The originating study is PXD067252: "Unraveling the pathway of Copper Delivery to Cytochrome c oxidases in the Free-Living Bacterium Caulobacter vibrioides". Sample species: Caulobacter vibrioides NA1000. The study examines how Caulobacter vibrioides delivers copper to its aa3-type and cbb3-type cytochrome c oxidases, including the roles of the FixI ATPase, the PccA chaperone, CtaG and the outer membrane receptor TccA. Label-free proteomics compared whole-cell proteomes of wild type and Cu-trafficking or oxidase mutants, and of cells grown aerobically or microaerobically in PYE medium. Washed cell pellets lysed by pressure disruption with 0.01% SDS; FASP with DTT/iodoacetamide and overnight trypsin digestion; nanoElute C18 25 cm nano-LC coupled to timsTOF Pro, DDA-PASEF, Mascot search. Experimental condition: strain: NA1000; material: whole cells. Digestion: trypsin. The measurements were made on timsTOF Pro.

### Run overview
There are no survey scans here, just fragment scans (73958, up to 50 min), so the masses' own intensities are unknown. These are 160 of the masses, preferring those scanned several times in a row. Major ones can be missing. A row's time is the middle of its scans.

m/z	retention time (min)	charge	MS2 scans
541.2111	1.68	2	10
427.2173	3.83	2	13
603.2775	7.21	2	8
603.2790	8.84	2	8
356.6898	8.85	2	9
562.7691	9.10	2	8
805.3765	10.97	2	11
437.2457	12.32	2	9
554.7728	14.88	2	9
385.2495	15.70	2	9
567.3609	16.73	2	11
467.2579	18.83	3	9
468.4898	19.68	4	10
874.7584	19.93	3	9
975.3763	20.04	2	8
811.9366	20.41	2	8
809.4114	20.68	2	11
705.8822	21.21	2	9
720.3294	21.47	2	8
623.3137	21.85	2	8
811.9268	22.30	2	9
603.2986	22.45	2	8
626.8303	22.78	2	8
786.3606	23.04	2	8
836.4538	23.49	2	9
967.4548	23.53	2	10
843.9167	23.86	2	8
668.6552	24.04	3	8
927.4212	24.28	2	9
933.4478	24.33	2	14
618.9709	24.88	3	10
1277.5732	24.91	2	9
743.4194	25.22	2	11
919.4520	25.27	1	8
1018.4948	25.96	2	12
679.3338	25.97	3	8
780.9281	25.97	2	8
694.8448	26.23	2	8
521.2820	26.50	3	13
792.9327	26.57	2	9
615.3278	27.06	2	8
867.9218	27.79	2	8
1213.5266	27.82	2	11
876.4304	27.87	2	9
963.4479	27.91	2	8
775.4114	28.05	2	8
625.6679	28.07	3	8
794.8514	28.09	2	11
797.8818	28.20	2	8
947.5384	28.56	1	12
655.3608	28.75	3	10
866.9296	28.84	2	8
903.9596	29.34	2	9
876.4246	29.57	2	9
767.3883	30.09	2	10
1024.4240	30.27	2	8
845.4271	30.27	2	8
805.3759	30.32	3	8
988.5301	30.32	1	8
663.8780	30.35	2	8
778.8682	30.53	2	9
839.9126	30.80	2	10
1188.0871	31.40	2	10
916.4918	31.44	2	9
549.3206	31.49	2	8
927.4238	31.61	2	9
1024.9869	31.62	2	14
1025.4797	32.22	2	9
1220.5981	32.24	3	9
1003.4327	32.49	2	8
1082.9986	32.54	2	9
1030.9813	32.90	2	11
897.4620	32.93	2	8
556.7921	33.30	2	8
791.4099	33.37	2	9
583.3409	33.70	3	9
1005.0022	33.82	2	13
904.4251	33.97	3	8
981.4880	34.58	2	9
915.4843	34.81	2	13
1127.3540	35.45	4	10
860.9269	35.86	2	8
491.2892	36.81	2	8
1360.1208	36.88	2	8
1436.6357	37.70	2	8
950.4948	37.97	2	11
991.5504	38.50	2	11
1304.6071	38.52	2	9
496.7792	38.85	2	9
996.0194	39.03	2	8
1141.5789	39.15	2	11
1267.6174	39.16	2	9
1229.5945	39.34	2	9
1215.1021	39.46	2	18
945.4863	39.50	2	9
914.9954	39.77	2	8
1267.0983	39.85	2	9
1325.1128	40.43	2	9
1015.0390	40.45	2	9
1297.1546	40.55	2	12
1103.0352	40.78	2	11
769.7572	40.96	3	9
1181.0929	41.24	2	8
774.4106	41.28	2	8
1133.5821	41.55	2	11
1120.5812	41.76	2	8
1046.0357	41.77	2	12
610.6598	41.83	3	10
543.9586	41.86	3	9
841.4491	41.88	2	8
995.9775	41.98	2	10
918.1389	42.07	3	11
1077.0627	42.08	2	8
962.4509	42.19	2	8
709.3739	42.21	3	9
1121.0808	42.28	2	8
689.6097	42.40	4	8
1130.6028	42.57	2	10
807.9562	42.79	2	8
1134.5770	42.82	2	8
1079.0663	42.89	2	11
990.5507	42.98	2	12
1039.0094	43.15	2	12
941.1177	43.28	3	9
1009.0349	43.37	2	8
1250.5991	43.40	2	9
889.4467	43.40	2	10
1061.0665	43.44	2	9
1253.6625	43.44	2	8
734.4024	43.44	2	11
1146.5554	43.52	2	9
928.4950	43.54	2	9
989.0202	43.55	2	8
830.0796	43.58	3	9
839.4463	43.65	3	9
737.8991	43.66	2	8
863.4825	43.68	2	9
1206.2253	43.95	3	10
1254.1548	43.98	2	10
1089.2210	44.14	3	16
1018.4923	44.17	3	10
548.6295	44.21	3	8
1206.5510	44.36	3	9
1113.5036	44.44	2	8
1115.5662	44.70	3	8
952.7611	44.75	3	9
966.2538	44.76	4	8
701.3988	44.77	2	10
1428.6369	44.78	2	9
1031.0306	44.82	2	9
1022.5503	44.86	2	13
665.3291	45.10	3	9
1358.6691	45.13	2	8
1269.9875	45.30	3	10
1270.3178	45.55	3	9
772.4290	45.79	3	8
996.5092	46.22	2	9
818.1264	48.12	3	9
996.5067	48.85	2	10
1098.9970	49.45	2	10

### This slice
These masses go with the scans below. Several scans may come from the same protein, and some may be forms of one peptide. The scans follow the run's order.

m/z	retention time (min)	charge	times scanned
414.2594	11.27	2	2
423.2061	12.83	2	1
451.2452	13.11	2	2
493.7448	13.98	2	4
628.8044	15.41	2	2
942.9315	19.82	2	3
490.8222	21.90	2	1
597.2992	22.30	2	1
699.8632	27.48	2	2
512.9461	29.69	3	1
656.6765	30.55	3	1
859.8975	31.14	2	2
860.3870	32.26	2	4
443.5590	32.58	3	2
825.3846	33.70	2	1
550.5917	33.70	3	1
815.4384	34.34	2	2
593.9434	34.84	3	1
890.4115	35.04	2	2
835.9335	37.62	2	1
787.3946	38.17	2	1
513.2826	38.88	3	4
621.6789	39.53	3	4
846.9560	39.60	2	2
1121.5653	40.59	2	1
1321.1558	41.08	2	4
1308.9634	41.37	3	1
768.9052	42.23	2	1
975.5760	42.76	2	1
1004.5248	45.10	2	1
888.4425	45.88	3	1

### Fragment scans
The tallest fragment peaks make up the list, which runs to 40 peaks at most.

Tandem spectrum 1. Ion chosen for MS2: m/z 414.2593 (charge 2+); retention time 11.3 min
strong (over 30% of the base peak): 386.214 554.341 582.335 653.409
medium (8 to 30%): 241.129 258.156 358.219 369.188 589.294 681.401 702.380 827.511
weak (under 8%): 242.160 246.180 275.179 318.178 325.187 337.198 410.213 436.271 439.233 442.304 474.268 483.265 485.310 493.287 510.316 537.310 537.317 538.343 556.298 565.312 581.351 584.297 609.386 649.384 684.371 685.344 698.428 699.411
Peak identities: 246.180 -> y2 +VK | 442.304 -> y4 +PV | 258.156 -> b2 +TR | 386.214 -> b3 +Q | 483.265 -> b4 +P | 582.335 -> b5 +V | 681.401 -> b6 +V | 241.129 -> b2-NH3 | 369.188 -> b3-NH3 | 565.312 -> b5-NH3 | 358.219 -> a3 | 554.341 -> a5 | 653.409 -> a6 | 827.511 -> precursor | 325.187 -> internal QPV
Rank 1: TRQPVVK
Assignment confidence: 98%
From: Stalk cross-band protein StpB (stpB, A0A0H3CAY8)

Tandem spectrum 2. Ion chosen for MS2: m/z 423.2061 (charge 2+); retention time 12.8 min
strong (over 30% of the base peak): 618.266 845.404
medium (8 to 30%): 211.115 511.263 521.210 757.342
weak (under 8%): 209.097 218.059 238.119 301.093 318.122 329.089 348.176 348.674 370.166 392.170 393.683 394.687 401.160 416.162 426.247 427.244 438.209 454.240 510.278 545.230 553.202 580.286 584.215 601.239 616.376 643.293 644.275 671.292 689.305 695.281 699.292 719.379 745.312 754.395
Peak identities: 392.170 -> y3 +GC(+57.02)R | 521.210 -> y4 +E | 618.266 -> y5 +P | 454.240 -> b4 | 511.263 -> b5 +G | 671.292 -> b6 +C(+57.02) | 318.122 -> y2-NH3 | 601.239 -> y5-NH3 | 757.342 -> y6-NH3 | 426.247 -> a4 | 643.293 -> a6 | 845.404 -> precursor | 218.059 -> internal GC(+57.02)
Rank 1: ARPEGC(+57.02)R
Assignment confidence: 99%
From: Stalk cross-band protein StpB (stpB, A0A0H3CAY8)

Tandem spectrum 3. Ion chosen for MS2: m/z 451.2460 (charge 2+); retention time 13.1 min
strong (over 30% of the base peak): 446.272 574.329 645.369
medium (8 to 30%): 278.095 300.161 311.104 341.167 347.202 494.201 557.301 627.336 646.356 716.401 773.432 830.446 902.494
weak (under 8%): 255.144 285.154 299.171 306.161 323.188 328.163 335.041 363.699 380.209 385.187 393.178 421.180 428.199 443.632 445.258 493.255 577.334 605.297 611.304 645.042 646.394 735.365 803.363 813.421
Peak identities: 347.202 -> y3 +TAR | 446.272 -> y4 +V | 574.329 -> y5 +Q | 645.369 -> y6 +A | 323.188 -> y6 2+ | 716.401 -> y7 +A | 773.432 -> y8 +G | 830.446 -> y9 +G | 328.163 -> b5 | 557.301 -> y5-NH3 | 813.421 -> y9-NH3 | 299.171 -> internal AQV
Rank 1: AGGAAQVTAR
Assignment confidence: 99%
From: Molybdenum-pterin binding protein mopB (mopB, A0A0H3C3B5)

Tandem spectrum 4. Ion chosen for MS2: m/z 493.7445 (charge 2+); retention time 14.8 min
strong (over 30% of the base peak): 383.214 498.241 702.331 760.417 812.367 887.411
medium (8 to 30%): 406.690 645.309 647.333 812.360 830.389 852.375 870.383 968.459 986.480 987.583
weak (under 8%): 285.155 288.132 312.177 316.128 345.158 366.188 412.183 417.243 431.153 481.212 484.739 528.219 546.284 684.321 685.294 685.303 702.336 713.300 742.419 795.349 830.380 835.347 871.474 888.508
Peak identities: 312.177 -> y2 +HR | 383.214 -> y3 +A | 498.241 -> y4 +D | 645.309 -> y5 +F | 702.331 -> y6 +G | 830.389 -> y7 +Q | 887.411 -> y8 +G | 285.155 -> b3 +VGQ | 812.367 -> b8 | 406.690 -> b8 2+ | 366.188 -> y3-NH3 | 481.212 -> y4-NH3 | 684.321 -> y6-H2O | 685.303 -> y6-NH3 | 870.383 -> y8-NH3 | 484.739 -> precursor-H2O 2+ | 986.480 -> precursor
Rank 1: VGQGFDAHR
Assignment confidence: 99%
From: Bifunctional enzyme IspD/IspF (ispDF, B8GW85)
Probable co-eluting peptide: VKLTEAQAK (2+), giving 417.243 -> y4 | 546.284 -> y5 | 647.333 -> y6 | 760.417 -> y7 | 888.508 -> y8

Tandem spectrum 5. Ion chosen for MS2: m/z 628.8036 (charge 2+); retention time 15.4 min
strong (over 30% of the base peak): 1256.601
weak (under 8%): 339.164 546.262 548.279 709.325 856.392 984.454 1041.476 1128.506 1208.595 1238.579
Peak identities: 546.262 -> y5 | 709.325 -> y6 +Y | 856.392 -> y7 +F | 984.454 -> y8 +Q | 1041.476 -> y9 +G | 1128.506 -> y10 +S | 548.279 -> b5 | 1256.601 -> precursor
Rank 1: KSGQFYGANER
Assignment confidence: 99%
From: Glutathione S-transferase (CCNA_02516, A0A0H3CAQ4)

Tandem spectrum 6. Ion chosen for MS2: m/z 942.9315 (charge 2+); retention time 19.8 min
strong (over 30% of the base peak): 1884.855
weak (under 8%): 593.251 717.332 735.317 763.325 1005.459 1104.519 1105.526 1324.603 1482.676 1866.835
Peak identities: 717.332 -> y7 | 1005.459 -> y9 +C(+57.02)K | 1104.519 -> y10 +V | 1324.603 -> y12 +GY | 1482.676 -> y14 +SA | 763.325 -> b8-H2O | 1884.855 -> precursor | 1105.526 -> y10 13C
Rank 1: TSVDSAGYVC(+57.02)KPGAAC(+57.02)NK
Assignment confidence: 90%
From: N-acetyl-glucosamine/N-acetyl-chitin oligosaccharide outer membrane transporter nagA (nagA, A0A0H3C6W8)

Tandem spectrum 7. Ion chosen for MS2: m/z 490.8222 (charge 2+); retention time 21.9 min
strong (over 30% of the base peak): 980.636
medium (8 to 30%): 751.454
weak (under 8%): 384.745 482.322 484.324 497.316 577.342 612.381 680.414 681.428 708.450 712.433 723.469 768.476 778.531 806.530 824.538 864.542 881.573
Peak identities: 484.324 -> y4 | 768.476 -> y7 +AGR | 384.745 -> y7 2+ | 881.573 -> y8 +L | 497.316 -> b5 | 806.530 -> b8 +PVL | 680.414 -> y6-NH3 | 751.454 -> y7-NH3 | 864.542 -> y8-NH3 | 577.342 -> b6-NH3 | 778.531 -> a8 | 980.636 -> precursor
Rank 1: VLAGRPVLR
Assignment confidence: 99%
From: Bifunctional enzyme IspD/IspF (ispDF, B8GW85)

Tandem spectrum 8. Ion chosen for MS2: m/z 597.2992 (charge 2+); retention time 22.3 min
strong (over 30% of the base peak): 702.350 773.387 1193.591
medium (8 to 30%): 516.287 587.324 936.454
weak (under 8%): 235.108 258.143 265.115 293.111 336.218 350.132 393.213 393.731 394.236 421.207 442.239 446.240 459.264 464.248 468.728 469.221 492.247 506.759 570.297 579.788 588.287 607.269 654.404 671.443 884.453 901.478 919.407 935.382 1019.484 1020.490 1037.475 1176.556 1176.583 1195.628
Peak identities: 459.264 -> y4 | 516.287 -> y5 +G | 587.324 -> y6 +A | 702.350 -> y7 +D | 773.387 -> y8 +A | 936.454 -> y9 +Y | 468.728 -> y9 2+ | 258.143 -> b3 +SGI | 421.207 -> b4 +Y | 492.247 -> b5 +A | 607.269 -> b6 +D | 1019.484 -> b11 | 442.239 -> y4-NH3 | 570.297 -> y6-NH3 | 393.213 -> a4 | 464.248 -> a5 | 588.287 -> precursor-H2O 2+ | 1193.591 -> precursor | 235.108 -> internal YA | 350.132 -> internal YAD
Rank 1: SGIYADAGGQVR
Assignment confidence: 99%
From: Stalk cross-band protein StpB (stpB, A0A0H3CAY8)

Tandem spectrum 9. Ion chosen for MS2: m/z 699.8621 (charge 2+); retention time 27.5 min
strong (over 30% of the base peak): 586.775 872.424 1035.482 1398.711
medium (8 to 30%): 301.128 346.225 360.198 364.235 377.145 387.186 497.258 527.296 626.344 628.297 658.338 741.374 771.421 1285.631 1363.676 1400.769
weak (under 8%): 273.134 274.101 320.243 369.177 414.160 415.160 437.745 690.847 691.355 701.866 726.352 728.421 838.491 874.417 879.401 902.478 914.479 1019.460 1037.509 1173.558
Peak identities: 360.198 -> y3 +QGR | 497.258 -> y4 +H | 628.297 -> y5 +M | 741.374 -> y6 +I | 872.424 -> y7 +M | 1035.482 -> y8 +Y | 586.775 -> y9 2+ +H | 1285.631 -> y10 +L | 364.235 -> b3 +LLH | 527.296 -> b4 +Y | 658.338 -> b5 +M | 771.421 -> b6 +I | 346.225 -> b3-H2O | 690.847 -> precursor-H2O 2+ | 1398.711 -> precursor | 273.134 -> internal HY-CO | 301.128 -> internal HY
Rank 1: LLHYMIMHQGR
Assignment confidence: 99%
From: Two-component response regulator (CCNA_02854, A0A0H3CBM5)

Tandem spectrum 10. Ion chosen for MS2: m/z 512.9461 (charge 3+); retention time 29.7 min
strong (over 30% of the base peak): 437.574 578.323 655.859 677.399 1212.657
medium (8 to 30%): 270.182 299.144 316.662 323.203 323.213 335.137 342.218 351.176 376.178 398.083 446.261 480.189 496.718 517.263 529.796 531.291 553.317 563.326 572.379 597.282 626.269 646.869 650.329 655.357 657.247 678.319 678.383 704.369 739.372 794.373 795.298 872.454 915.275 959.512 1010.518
Peak identities: 959.512 -> y9 | 529.796 -> y10 2+ +V | 1212.657 -> y12 +GP | 655.357 -> y13 2+ +P | 578.323 -> b7 | 704.369 -> b9-H2O
Rank 1: VGAPGPVSGHVTGFVR
Assignment confidence: 90%
From: YCII-related domain-containing protein (CCNA_01628, A0A0H3C8F0)

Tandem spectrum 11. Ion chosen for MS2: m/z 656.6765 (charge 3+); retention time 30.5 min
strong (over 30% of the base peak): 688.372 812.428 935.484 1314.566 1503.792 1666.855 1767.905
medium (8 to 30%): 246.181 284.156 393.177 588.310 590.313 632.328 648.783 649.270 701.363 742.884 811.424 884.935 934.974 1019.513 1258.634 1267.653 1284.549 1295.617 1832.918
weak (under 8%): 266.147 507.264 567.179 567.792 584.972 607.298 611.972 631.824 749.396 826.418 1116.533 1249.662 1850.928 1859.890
Peak identities: 246.181 -> y2 +VK | 590.313 -> y6 | 1019.513 -> y10 | 588.310 -> y11 2+ +R | 631.824 -> y12 2+ +S | 688.372 -> y13 2+ +I | 1503.792 -> y14 +Q | 1666.855 -> y15 +Y | 1767.905 -> y16 +T | 934.974 -> y17 2+ +T | 1850.928 -> y17-H2O | 284.156 -> b3-H2O | 393.177 -> internal TYQ
Rank 1: VTTYQISRPFNAGSAEVK
Assignment confidence: 99%
From: N-acetyl-glucosamine/N-acetyl-chitin oligosaccharide outer membrane transporter nagA (nagA, A0A0H3C6W8)

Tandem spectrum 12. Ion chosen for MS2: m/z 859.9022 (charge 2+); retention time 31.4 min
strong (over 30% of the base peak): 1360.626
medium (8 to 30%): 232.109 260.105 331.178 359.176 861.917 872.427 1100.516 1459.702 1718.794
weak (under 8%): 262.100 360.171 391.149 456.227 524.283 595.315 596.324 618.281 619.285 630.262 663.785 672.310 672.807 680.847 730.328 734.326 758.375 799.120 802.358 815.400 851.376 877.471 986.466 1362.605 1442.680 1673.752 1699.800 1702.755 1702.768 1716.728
Peak identities: 524.283 -> y4 | 595.315 -> y5 +A | 758.375 -> y6 +Y | 815.400 -> y7 +G | 872.427 -> y8 +G | 986.466 -> y9 +N | 1100.516 -> y10 +N | 1360.626 -> y12 +PY | 1459.702 -> y13 +V | 260.105 -> b2 +C(+57.02)V | 359.176 -> b3 +V | 456.227 -> b4 +P | 619.285 -> b5 +Y | 672.310 -> y12-NH3 2+ | 1442.680 -> y13-NH3 | 232.109 -> a2 | 331.178 -> a3 | 851.376 -> precursor-NH3 2+ | 1718.794 -> precursor
Rank 1: C(+57.02)VVPYNNGGYAYVSR
Assignment confidence: 99%
From: Stalk cross-band protein StpB (stpB, A0A0H3CAY8)

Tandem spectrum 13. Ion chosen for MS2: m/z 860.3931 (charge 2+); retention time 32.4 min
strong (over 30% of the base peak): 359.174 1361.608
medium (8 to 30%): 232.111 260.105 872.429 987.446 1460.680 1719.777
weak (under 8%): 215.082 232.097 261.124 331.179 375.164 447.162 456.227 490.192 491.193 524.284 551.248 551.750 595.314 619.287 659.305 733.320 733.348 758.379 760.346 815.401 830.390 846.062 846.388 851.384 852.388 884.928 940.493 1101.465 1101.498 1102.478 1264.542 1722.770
Against scan 12, the neutral mass is about 0.98 Da heavier. Recurring here: that scan's b3, b4, b5, y4, y5, y6, y7 and y8. Shifted by that mass: scan 12's y9 to 987.446, y10 to 1101.498, y12 to 1361.608, y13 to 1460.680.
Peak identities: 524.284 -> y4 | 595.314 -> y5 +A | 758.379 -> y6 +Y | 815.401 -> y7 +G | 872.429 -> y8 +G | 987.446 -> y9 +N(+0.98) | 1101.498 -> y10 +N | 551.248 -> y10 2+ | 1264.542 -> y11 +Y | 1361.608 -> y12 +P | 1460.680 -> y13 +V | 260.105 -> b2 +C(+57.02)V | 359.174 -> b3 +V | 456.227 -> b4 +P | 619.287 -> b5 +Y | 733.320 -> b6 +N | 232.111 -> a2 | 331.179 -> a3 | 851.384 -> precursor-H2O 2+ | 1719.777 -> precursor | 261.124 -> internal PY | 375.164 -> internal PYN | 490.192 -> internal PYNN(+0.98) | 551.750 -> y10 2+ 13C
Rank 1: C(+57.02)VVPYNN(+0.98)GGYAYVSR
Assignment confidence: 99%
From: Stalk cross-band protein StpB (stpB, A0A0H3CAY8)

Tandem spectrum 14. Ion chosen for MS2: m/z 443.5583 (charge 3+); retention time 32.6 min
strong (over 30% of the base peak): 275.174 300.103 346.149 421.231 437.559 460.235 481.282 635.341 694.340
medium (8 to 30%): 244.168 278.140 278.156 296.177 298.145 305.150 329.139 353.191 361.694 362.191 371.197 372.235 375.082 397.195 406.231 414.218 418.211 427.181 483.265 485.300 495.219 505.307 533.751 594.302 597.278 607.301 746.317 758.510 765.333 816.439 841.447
Peak identities: 460.235 -> y4 | 607.301 -> y5 +F | 694.340 -> y6 +S | 635.341 -> b5 | 361.694 -> b6 2+ +S | 346.149 -> y3-NH3 | 437.559 -> precursor-H2O 3+
Rank 1: HRPLMSFPGMR
Assignment confidence: 90%
From: Aspartate aminotransferase (CCNA_00775, A0A0H3C4K9)

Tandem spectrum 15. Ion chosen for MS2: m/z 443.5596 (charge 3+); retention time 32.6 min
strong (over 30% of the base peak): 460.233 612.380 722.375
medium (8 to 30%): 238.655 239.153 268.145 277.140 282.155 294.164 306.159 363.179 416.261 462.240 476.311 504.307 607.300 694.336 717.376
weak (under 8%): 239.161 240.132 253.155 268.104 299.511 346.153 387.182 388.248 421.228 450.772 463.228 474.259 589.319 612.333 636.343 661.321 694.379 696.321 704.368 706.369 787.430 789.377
Same precursor as scan 14 and at about the same time. Shared peaks include scan 14's y4, y5 and y6.
Peak identities: 306.159 -> y2 +MR | 363.179 -> y3 +G | 460.233 -> y4 +P | 607.300 -> y5 +F | 694.336 -> y6 +S | 294.164 -> b2 +HR | 504.307 -> b4 +PL | 722.375 -> b6 +MS | 346.153 -> y3-NH3 | 277.140 -> b2-NH3 | 704.368 -> b6-H2O | 476.311 -> a4 | 694.379 -> a6
Rank 1: HRPLMSFPGMR
Assignment confidence: 99%
From: Aspartate aminotransferase (CCNA_00775, A0A0H3C4K9)

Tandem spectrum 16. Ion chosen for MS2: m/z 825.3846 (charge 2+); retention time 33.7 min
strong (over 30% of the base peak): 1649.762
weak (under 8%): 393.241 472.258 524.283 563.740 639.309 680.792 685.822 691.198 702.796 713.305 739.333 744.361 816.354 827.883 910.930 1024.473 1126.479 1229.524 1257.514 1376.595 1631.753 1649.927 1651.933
Peak identities: 393.241 -> y3 +FVK | 524.283 -> y4 +M | 639.309 -> y5 +D | 1126.479 -> b10 | 563.740 -> b10 2+ | 1257.514 -> b11 +M | 702.796 -> b12 2+ +F | 1229.524 -> a11 | 1649.762 -> precursor
Rank 1: YFTGVDRGDDMFVK
Assignment confidence: 90%
From: N-acetyl-glucosamine/N-acetyl-chitin oligosaccharide outer membrane transporter nagA (nagA, A0A0H3C6W8)

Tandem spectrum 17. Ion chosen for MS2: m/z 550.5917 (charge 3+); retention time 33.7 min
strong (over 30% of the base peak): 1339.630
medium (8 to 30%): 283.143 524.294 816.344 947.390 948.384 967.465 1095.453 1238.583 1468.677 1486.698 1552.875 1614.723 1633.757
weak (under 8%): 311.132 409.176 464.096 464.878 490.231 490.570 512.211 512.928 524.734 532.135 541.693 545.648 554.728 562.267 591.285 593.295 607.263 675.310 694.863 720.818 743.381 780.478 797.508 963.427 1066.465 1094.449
Peak identities: 524.294 -> y4 | 967.465 -> y8 | 591.285 -> y10 2+ +VD | 1238.583 -> y11 +G | 1339.630 -> y12 +T | 1486.698 -> y13 +F | 1468.677 -> y13-H2O | 283.143 -> a2
Rank 1: YFTGVDRGDDMFVK
Assignment confidence: 90%
From: N-acetyl-glucosamine/N-acetyl-chitin oligosaccharide outer membrane transporter nagA (nagA, A0A0H3C6W8)

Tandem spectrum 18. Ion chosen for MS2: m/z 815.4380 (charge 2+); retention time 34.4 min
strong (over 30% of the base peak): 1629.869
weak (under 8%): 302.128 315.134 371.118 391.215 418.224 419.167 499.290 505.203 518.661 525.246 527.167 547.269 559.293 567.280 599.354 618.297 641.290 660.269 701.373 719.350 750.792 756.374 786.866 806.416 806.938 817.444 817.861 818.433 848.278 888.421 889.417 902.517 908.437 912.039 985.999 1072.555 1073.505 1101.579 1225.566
Peak identities: 418.224 -> y4 | 547.269 -> y5 +E | 618.297 -> y6 +A | 719.350 -> y7 +T | 818.433 -> y8 +V | 499.290 -> b5 | 806.416 -> precursor-H2O 2+ | 806.938 -> precursor-NH3 2+
Rank 1: KADAIVDVVTAEDVGK
Assignment confidence: 90%
From: N-acetyl-glucosamine/N-acetyl-chitin oligosaccharide outer membrane transporter nagA (nagA, A0A0H3C6W8)

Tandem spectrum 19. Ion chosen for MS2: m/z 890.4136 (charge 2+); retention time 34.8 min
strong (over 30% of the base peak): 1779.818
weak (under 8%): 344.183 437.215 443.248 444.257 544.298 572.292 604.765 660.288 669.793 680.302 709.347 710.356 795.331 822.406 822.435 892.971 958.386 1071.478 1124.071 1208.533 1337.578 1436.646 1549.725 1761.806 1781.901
Peak identities: 437.215 -> y3 +FDR | 680.302 -> y5 +QD | 795.331 -> y6 +D | 958.386 -> y7 +Y | 1071.478 -> y8 +L | 1208.533 -> y9 +H | 604.765 -> y9 2+ | 1337.578 -> y10 +E | 1436.646 -> y11 +V | 1549.725 -> y12 +L | 344.183 -> b3 +TEL | 443.248 -> b4 +V | 572.292 -> b5 +E | 709.347 -> b6 +H | 822.435 -> b7 +L | 660.288 -> y10-H2O 2+ | 544.298 -> a5 | 1779.818 -> precursor
Rank 1: TELVEHLYDQDFDR
Assignment confidence: 99%
From: Two-component response regulator (CCNA_02854, A0A0H3CBM5)

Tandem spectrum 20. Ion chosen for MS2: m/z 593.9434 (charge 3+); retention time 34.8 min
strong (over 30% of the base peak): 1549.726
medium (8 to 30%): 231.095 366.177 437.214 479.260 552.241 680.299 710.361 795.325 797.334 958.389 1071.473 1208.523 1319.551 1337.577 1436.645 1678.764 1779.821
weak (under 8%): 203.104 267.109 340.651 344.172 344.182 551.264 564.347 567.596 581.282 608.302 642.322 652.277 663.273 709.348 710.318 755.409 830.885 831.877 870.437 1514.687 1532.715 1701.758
The same neutral mass as scan 19, in a different charge state and at about the same time. The peaks in common include that scan's y5, y6, y7, y8, y9, y10, y11 and y12.
Peak identities: 437.214 -> y3 +FDR | 552.241 -> y4 +D | 680.299 -> y5 +Q | 340.651 -> y5 2+ | 795.325 -> y6 +D | 958.389 -> y7 +Y | 1071.473 -> y8 +L | 1208.523 -> y9 +H | 1337.577 -> y10 +E | 1436.645 -> y11 +V | 1549.726 -> y12 +L | 1678.764 -> y13 +E | 231.095 -> b2 +TE | 344.182 -> b3 +L | 709.348 -> b6 +VEH | 663.273 -> y5-NH3 | 1319.551 -> y10-H2O | 710.318 -> y11-NH3 2+ | 830.885 -> y13-H2O 2+ | 203.104 -> a2 | 1779.821 -> precursor | 267.109 -> internal EH | 366.177 -> internal VEH | 479.260 -> internal LVEH
Rank 1: TELVEHLYDQDFDR
Assignment confidence: 99%
From: Two-component response regulator (CCNA_02854, A0A0H3CBM5)

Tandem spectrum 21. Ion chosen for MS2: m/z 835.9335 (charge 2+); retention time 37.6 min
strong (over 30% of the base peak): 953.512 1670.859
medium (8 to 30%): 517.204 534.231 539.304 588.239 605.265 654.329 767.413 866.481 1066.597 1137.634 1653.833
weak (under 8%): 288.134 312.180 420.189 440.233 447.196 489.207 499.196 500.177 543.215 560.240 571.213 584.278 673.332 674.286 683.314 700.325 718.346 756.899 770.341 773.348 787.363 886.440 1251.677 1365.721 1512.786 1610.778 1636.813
Peak identities: 312.180 -> y2 +HR | 440.233 -> y3 +Q | 539.304 -> y4 +V | 654.329 -> y5 +D | 767.413 -> y6 +L | 866.481 -> y7 +V | 953.512 -> y8 +S | 1066.597 -> y9 +L | 1137.634 -> y10 +A | 1251.677 -> y11 +N | 1365.721 -> y12 +N | 1512.786 -> y13 +F | 756.899 -> y13 2+ | 420.189 -> b4 | 534.231 -> b5 +N | 605.265 -> b6 +A | 718.346 -> b7 +L | 288.134 -> b3-H2O | 517.204 -> b5-NH3 | 588.239 -> b6-NH3 | 787.363 -> b8-H2O | 886.440 -> b9-H2O | 1670.859 -> precursor | 447.196 -> internal FNNA
Rank 1: ASFNNALSVLDVQHR
Assignment confidence: 99%
From: N-acetyl-glucosamine/N-acetyl-chitin oligosaccharide outer membrane transporter nagA (nagA, A0A0H3C6W8)

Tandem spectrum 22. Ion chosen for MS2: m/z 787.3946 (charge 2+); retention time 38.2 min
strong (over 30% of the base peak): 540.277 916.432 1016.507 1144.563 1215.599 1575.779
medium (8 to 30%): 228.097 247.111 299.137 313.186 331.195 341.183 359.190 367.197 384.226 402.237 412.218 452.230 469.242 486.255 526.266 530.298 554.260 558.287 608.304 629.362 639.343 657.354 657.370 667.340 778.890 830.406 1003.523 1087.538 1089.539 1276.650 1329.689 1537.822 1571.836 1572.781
Peak identities: 554.260 -> y4 | 667.340 -> y5 +L | 830.406 -> y6 +Y | 1016.507 -> y8 +VS | 1087.538 -> y9 +A | 1144.563 -> y10 +G | 1215.599 -> y11 +A | 608.304 -> y11 2+ | 359.190 -> b4 | 558.287 -> b7 +AGA | 657.354 -> b8 +V | 228.097 -> b3-H2O | 341.183 -> b4-H2O | 412.218 -> b5-H2O | 469.242 -> b6-H2O | 540.277 -> b7-H2O | 639.343 -> b8-H2O | 331.195 -> a4 | 629.362 -> a8 | 778.890 -> precursor-NH3 2+ | 313.186 -> internal IAGA
Rank 1: SGTIAGAVSYLYTDR
Assignment confidence: 99%
From: N-acetyl-glucosamine/N-acetyl-chitin oligosaccharide outer membrane transporter nagA (nagA, A0A0H3C6W8)

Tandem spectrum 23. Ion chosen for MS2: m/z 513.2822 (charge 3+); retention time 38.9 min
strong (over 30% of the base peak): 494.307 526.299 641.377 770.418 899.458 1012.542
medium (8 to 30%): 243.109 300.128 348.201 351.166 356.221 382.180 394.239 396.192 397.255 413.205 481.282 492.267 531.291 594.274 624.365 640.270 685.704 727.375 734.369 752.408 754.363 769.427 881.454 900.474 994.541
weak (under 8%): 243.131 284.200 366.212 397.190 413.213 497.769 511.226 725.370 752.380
Peak identities: 397.255 -> y3 +HLK | 494.307 -> y4 +P | 641.377 -> y5 +F | 770.418 -> y6 +E | 899.458 -> y7 +E | 1012.542 -> y8 +L | 243.109 -> b2 +NQ | 300.128 -> b3 +G | 413.213 -> b4 +I | 526.299 -> b5 +I | 752.408 -> y6-H2O | 881.454 -> y7-H2O | 994.541 -> y8-H2O | 497.769 -> y8-H2O 2+ | 396.192 -> b4-NH3 | 243.131 -> internal LE | 348.201 -> internal PHL | 511.226 -> internal EFPH
Rank 1: NQGIILEEFPHLK
Assignment confidence: 99%
From: Glutathione S-transferase (CCNA_02516, A0A0H3CAQ4)

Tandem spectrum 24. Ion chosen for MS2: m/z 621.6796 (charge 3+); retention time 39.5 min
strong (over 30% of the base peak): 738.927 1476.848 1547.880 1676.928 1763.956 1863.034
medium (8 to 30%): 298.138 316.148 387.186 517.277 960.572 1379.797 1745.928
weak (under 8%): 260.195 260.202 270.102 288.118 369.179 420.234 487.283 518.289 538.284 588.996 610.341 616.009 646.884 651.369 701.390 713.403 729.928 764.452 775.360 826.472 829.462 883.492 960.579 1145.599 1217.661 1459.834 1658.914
Peak identities: 260.195 -> y2 +LK | 538.284 -> y4 +YD | 651.369 -> y5 +L | 764.452 -> y6 +L | 960.579 -> y8 +PV | 646.884 -> y11 2+ +FGK | 1379.797 -> y12 +S | 1476.848 -> y13 +P | 738.927 -> y13 2+ | 1547.880 -> y14 +A | 1676.928 -> y15 +E | 1763.956 -> y16 +S | 316.148 -> b3 +VSE | 387.186 -> b4 +A | 775.360 -> b8 | 1459.834 -> y13-NH3 | 729.928 -> y13-H2O 2+ | 1658.914 -> y15-H2O | 1745.928 -> y16-H2O | 298.138 -> b3-H2O | 369.179 -> b4-H2O | 616.009 -> precursor-NH3 3+ | 1863.034 -> precursor | 288.118 -> internal SEA | 517.277 -> internal PSFGK | 701.390 -> internal PVLLYD
Rank 1: VSEAPSFGKPVLLYDLK
Assignment confidence: 99%
From: Chromosome partitioning protein ParA (parA, B8GW31)

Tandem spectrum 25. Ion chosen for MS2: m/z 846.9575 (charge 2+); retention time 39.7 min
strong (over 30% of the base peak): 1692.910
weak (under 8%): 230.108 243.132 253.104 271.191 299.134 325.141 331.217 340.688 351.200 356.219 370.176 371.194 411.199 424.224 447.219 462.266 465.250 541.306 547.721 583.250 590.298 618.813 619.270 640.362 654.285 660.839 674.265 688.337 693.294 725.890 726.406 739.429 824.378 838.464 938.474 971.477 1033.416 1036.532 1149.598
Peak identities: 331.217 -> y2 +RR | 725.890 -> y12 2+ | 243.132 -> b2 +LE | 356.219 -> b3 +I | 640.362 -> b6 +QGV | 739.429 -> b7 +V | 660.839 -> y11-NH3 2+
Rank 1: LEIQGVVLTMYDRR
Assignment confidence: 90%
From: Chromosome partitioning protein ParA (parA, B8GW31)

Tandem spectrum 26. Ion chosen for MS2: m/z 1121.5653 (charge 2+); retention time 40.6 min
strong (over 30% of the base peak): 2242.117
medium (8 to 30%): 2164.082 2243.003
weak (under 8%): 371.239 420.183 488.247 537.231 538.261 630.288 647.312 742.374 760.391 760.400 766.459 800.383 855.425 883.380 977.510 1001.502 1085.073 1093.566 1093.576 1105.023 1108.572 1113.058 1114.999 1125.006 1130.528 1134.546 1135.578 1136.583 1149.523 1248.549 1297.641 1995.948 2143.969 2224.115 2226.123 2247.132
Peak identities: 371.239 -> y3 +PVR | 766.459 -> y7 | 1093.566 -> y10 +PDD | 1297.641 -> y12 +GF | 855.425 -> y16 2+ | 420.183 -> b4 | 647.312 -> b6 +IN | 760.400 -> b7 +L | 630.288 -> b6-NH3 | 742.374 -> b7-H2O | 800.383 -> b8-NH3 | 1113.058 -> precursor-NH3 2+ | 2242.117 -> precursor
Rank 1: QYGAINLGQGFPDDQGPLPVR
Assignment confidence: 90%
From: Aspartate aminotransferase (CCNA_00775, A0A0H3C4K9)

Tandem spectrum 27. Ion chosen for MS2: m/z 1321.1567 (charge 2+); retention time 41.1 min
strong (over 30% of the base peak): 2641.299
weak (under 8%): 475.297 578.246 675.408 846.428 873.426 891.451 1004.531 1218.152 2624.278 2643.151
Peak identities: 475.297 -> y4 | 675.408 -> y6 +SL | 578.246 -> b5 | 891.451 -> b8 +VLT | 1004.531 -> b9 +L | 873.426 -> b8-H2O
Rank 1: LYEGDVLTLTSTNGGAC(+57.02)VDSLNITK
Assignment confidence: 60%
From: Stalk cross-band protein StpB (stpB, A0A0H3CAY8), if the peptide is right

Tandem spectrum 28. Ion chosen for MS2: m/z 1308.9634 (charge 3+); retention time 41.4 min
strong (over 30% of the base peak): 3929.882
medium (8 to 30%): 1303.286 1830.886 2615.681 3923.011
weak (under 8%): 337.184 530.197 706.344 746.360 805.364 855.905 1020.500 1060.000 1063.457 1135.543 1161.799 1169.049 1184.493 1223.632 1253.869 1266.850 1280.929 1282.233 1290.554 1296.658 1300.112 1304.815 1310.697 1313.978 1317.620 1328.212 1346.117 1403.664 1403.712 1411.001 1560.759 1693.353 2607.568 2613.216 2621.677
Peak identities: 805.364 -> y7 | 1020.500 -> y9 +SK | 1403.712 -> y13 | 1830.886 -> y17 | 1317.620 -> y25 2+ | 1346.117 -> y26 2+ +G | 706.344 -> b7 | 1560.759 -> b31 2+ | 1303.286 -> precursor-NH3 3+
Rank 1: SPGSLTYTTNVLGNPSAFATDPGWSGNLVSKPTSDEEK
Assignment confidence: 60%
From: N-acetyl-glucosamine/N-acetyl-chitin oligosaccharide outer membrane transporter nagA (nagA, A0A0H3C6W8), if the peptide is right

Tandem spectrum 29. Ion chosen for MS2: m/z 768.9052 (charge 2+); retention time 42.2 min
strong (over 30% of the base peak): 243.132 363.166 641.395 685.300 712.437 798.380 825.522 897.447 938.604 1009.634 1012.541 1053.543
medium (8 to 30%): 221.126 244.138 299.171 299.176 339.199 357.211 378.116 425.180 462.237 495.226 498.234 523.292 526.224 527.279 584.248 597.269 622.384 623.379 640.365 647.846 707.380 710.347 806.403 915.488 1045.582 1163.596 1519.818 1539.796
Against scan 25, the neutral mass is about 156.10 Da lighter. The peaks in common include scan 25's b2 and b6. Moved by the same mass, divided by the ion's charge: scan 25's y12 2+ to 647.846 (y11 2+ here).
Peak identities: 584.248 -> y4 | 685.300 -> y5 +T | 798.380 -> y6 +L | 897.447 -> y7 +V | 1053.543 -> y9 +GV | 527.279 -> y9 2+ | 647.846 -> y11 2+ +IQ | 243.132 -> b2 +LE | 640.365 -> b6 | 1163.596 -> y10-H2O | 523.292 -> b5-H2O | 299.171 -> internal IQG
Rank 1: LEIQGVVLTMYDR
Assignment confidence: 99%
From: Chromosome partitioning protein ParA (parA, B8GW31)
Probable co-eluting peptide: TFNYALLAPQIVGK (2+), giving 363.166 -> b3 | 597.269 -> b5 | 641.395 -> y6 | 710.347 -> b6 | 712.437 -> y7 | 825.522 -> y8 | 938.604 -> y9 | 1009.634 -> y10

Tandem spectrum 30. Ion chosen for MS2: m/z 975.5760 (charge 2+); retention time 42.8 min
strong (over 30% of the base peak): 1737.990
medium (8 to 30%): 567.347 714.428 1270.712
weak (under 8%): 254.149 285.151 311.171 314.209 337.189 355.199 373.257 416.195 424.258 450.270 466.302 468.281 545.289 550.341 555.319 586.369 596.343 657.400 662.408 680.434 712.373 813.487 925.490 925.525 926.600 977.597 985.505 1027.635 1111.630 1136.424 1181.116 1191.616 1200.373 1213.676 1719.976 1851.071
Peak identities: 373.257 -> y3 +VVR | 586.369 -> y6 +GGV | 657.400 -> y7 +A | 714.428 -> y8 +G | 813.487 -> y9 +V | 1027.635 -> y11 +TI | 1213.676 -> y13 +AD | 1270.712 -> y14 +G | 1737.990 -> y19 | 1851.071 -> y20 +I | 466.302 -> b5 | 567.347 -> b6 +T | 680.434 -> b7 +I | 1719.976 -> y19-H2O | 254.149 -> internal PGV | 314.209 -> internal VTI | 355.199 -> internal PGVT | 468.281 -> internal PGVTI
Rank 1: VIPGVTIGADTIVGAGGVVVR
Assignment confidence: 99%
From: UDP-perosamine 4-acetyl transferase PerB (perB, A0A0H3C781)

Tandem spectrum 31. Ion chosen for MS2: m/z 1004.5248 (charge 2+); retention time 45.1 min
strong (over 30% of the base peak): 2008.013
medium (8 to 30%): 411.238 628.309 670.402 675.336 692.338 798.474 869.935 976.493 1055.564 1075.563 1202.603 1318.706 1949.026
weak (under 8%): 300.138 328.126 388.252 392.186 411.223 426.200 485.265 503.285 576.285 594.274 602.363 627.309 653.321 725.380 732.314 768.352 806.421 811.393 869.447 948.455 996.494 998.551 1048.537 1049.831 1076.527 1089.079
Peak identities: 388.252 -> y4 | 503.285 -> y5 +D | 602.363 -> y6 +V | 798.474 -> y8 +PV | 998.551 -> y10 +EA | 1055.564 -> y11 +G | 1202.603 -> y12 +M(+15.99) | 594.274 -> b5 | 806.421 -> b7 +VL | 485.265 -> y5-H2O | 675.336 -> b6-H2O | 2008.013 -> precursor | 411.223 -> internal PVVD
Rank 1: TTLYDVLM(+15.99)GEAPVVDAAVK
Assignment confidence: 90%
From: Chromosome partitioning protein ParA (parA, B8GW31)

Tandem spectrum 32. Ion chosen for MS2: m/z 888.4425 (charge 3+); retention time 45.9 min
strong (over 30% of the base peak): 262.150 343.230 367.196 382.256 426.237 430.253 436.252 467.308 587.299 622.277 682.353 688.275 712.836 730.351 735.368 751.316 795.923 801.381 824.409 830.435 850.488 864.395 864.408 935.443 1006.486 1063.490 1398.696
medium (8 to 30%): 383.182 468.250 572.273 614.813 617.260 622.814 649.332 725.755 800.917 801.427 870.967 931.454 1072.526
Peak identities: 262.150 -> y2 +SR | 622.277 -> y6 | 751.316 -> y7 +E | 864.408 -> y8 +L | 935.443 -> y9 +A | 1006.486 -> y10 +A | 1063.490 -> y11 +G | 931.454 -> b10 | 426.237 -> b5-H2O | 1398.696 -> b15-H2O
Rank 1: ATGTIMAADVEIAATAIGAALETSGDSR
Assignment confidence: 90%
From: Stalk cross-band protein StpB (stpB, A0A0H3CAY8)

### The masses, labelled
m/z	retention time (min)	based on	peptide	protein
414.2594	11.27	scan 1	TRQPVVK	stpB
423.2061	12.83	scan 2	ARPEGC(+57.02)R	stpB
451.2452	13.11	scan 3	AGGAAQVTAR	mopB
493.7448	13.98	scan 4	VGQGFDAHR	ispDF
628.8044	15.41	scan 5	KSGQFYGANER	Glutathione S-transferase (A0A0H3CAQ4)
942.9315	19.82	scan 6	TSVDSAGYVC(+57.02)KPGAAC(+57.02)NK	nagA
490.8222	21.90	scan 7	VLAGRPVLR	ispDF
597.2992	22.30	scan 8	SGIYADAGGQVR	stpB
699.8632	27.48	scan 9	LLHYMIMHQGR	Two-component response regulator (A0A0H3CBM5)
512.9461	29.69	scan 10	VGAPGPVSGHVTGFVR	YCII-related domain-containing protein (A0A0H3C8F0)
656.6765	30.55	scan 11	VTTYQISRPFNAGSAEVK	nagA
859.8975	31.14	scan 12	C(+57.02)VVPYNNGGYAYVSR	stpB
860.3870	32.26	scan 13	C(+57.02)VVPYNN(+0.98)GGYAYVSR	stpB
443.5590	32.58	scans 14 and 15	HRPLMSFPGMR	Aspartate aminotransferase (A0A0H3C4K9)
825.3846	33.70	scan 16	YFTGVDRGDDMFVK	nagA
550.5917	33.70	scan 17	YFTGVDRGDDMFVK	nagA
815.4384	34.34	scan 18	KADAIVDVVTAEDVGK	nagA
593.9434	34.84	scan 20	TELVEHLYDQDFDR	Two-component response regulator (A0A0H3CBM5)
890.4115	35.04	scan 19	TELVEHLYDQDFDR	Two-component response regulator (A0A0H3CBM5)
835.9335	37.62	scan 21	ASFNNALSVLDVQHR	nagA
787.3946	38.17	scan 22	SGTIAGAVSYLYTDR	nagA
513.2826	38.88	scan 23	NQGIILEEFPHLK	Glutathione S-transferase (A0A0H3CAQ4)
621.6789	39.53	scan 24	VSEAPSFGKPVLLYDLK	parA
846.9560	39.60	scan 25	LEIQGVVLTMYDRR	parA
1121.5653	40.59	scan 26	QYGAINLGQGFPDDQGPLPVR	Aspartate aminotransferase (A0A0H3C4K9)
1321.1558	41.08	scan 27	LYEGDVLTLTSTNGGAC(+57.02)VDSLNITK (uncertain)	stpB, if the peptide is right
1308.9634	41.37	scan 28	SPGSLTYTTNVLGNPSAFATDPGWSGNLVSKPTSDEEK (uncertain)	nagA, if the peptide is right
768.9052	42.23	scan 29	LEIQGVVLTMYDR	parA
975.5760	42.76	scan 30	VIPGVTIGADTIVGAGGVVVR	perB
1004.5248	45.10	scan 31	TTLYDVLM(+15.99)GEAPVVDAAVK	parA
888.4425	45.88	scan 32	ATGTIMAADVEIAATAIGAALETSGDSR	stpB

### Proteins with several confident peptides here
- Scans 1, 2, 8, 12, 13 and 32: 5 peptides of Stalk cross-band protein StpB (stpB, A0A0H3CAY8). These scans cover residues 76-90, 228-262, 374-385 and 393-399 of its 474 residues. Scan 27 may belong here too.
- Scans 4 and 7: 2 peptides of Bifunctional enzyme IspD/IspF (ispDF, B8GW85). These scans cover residues 26-34 and 227-235 of its 382 residues.
- Scans 5 and 23: 2 peptides of Glutathione S-transferase (CCNA_02516, A0A0H3CAQ4). These scans cover residues 84-94 and 182-194 of its 241 residues.
- Scans 6, 11, 16, 17, 18, 21 and 22: 6 peptides of N-acetyl-glucosamine/N-acetyl-chitin oligosaccharide outer membrane transporter nagA (nagA, A0A0H3C6W8). These scans cover residues 54-69, 175-189, 348-362, 599-616, 736-753 and 817-830 of its 889 residues. Scan 28 may belong here too.
- Scans 9, 19 and 20: 2 peptides of Two-component response regulator (CCNA_02854, A0A0H3CBM5). These scans cover residues 157-167 and 172-185 of its 225 residues.
- Scans 14, 15 and 26: 2 peptides of Aspartate aminotransferase (CCNA_00775, A0A0H3C4K9). These scans cover residues 23-43 and 209-219 of its 385 residues.
- Scans 24, 25, 29 and 31: 4 peptides of Chromosome partitioning protein ParA (parA, B8GW31). These scans cover residues 62-80, 182-195 and 225-241 of its 267 residues.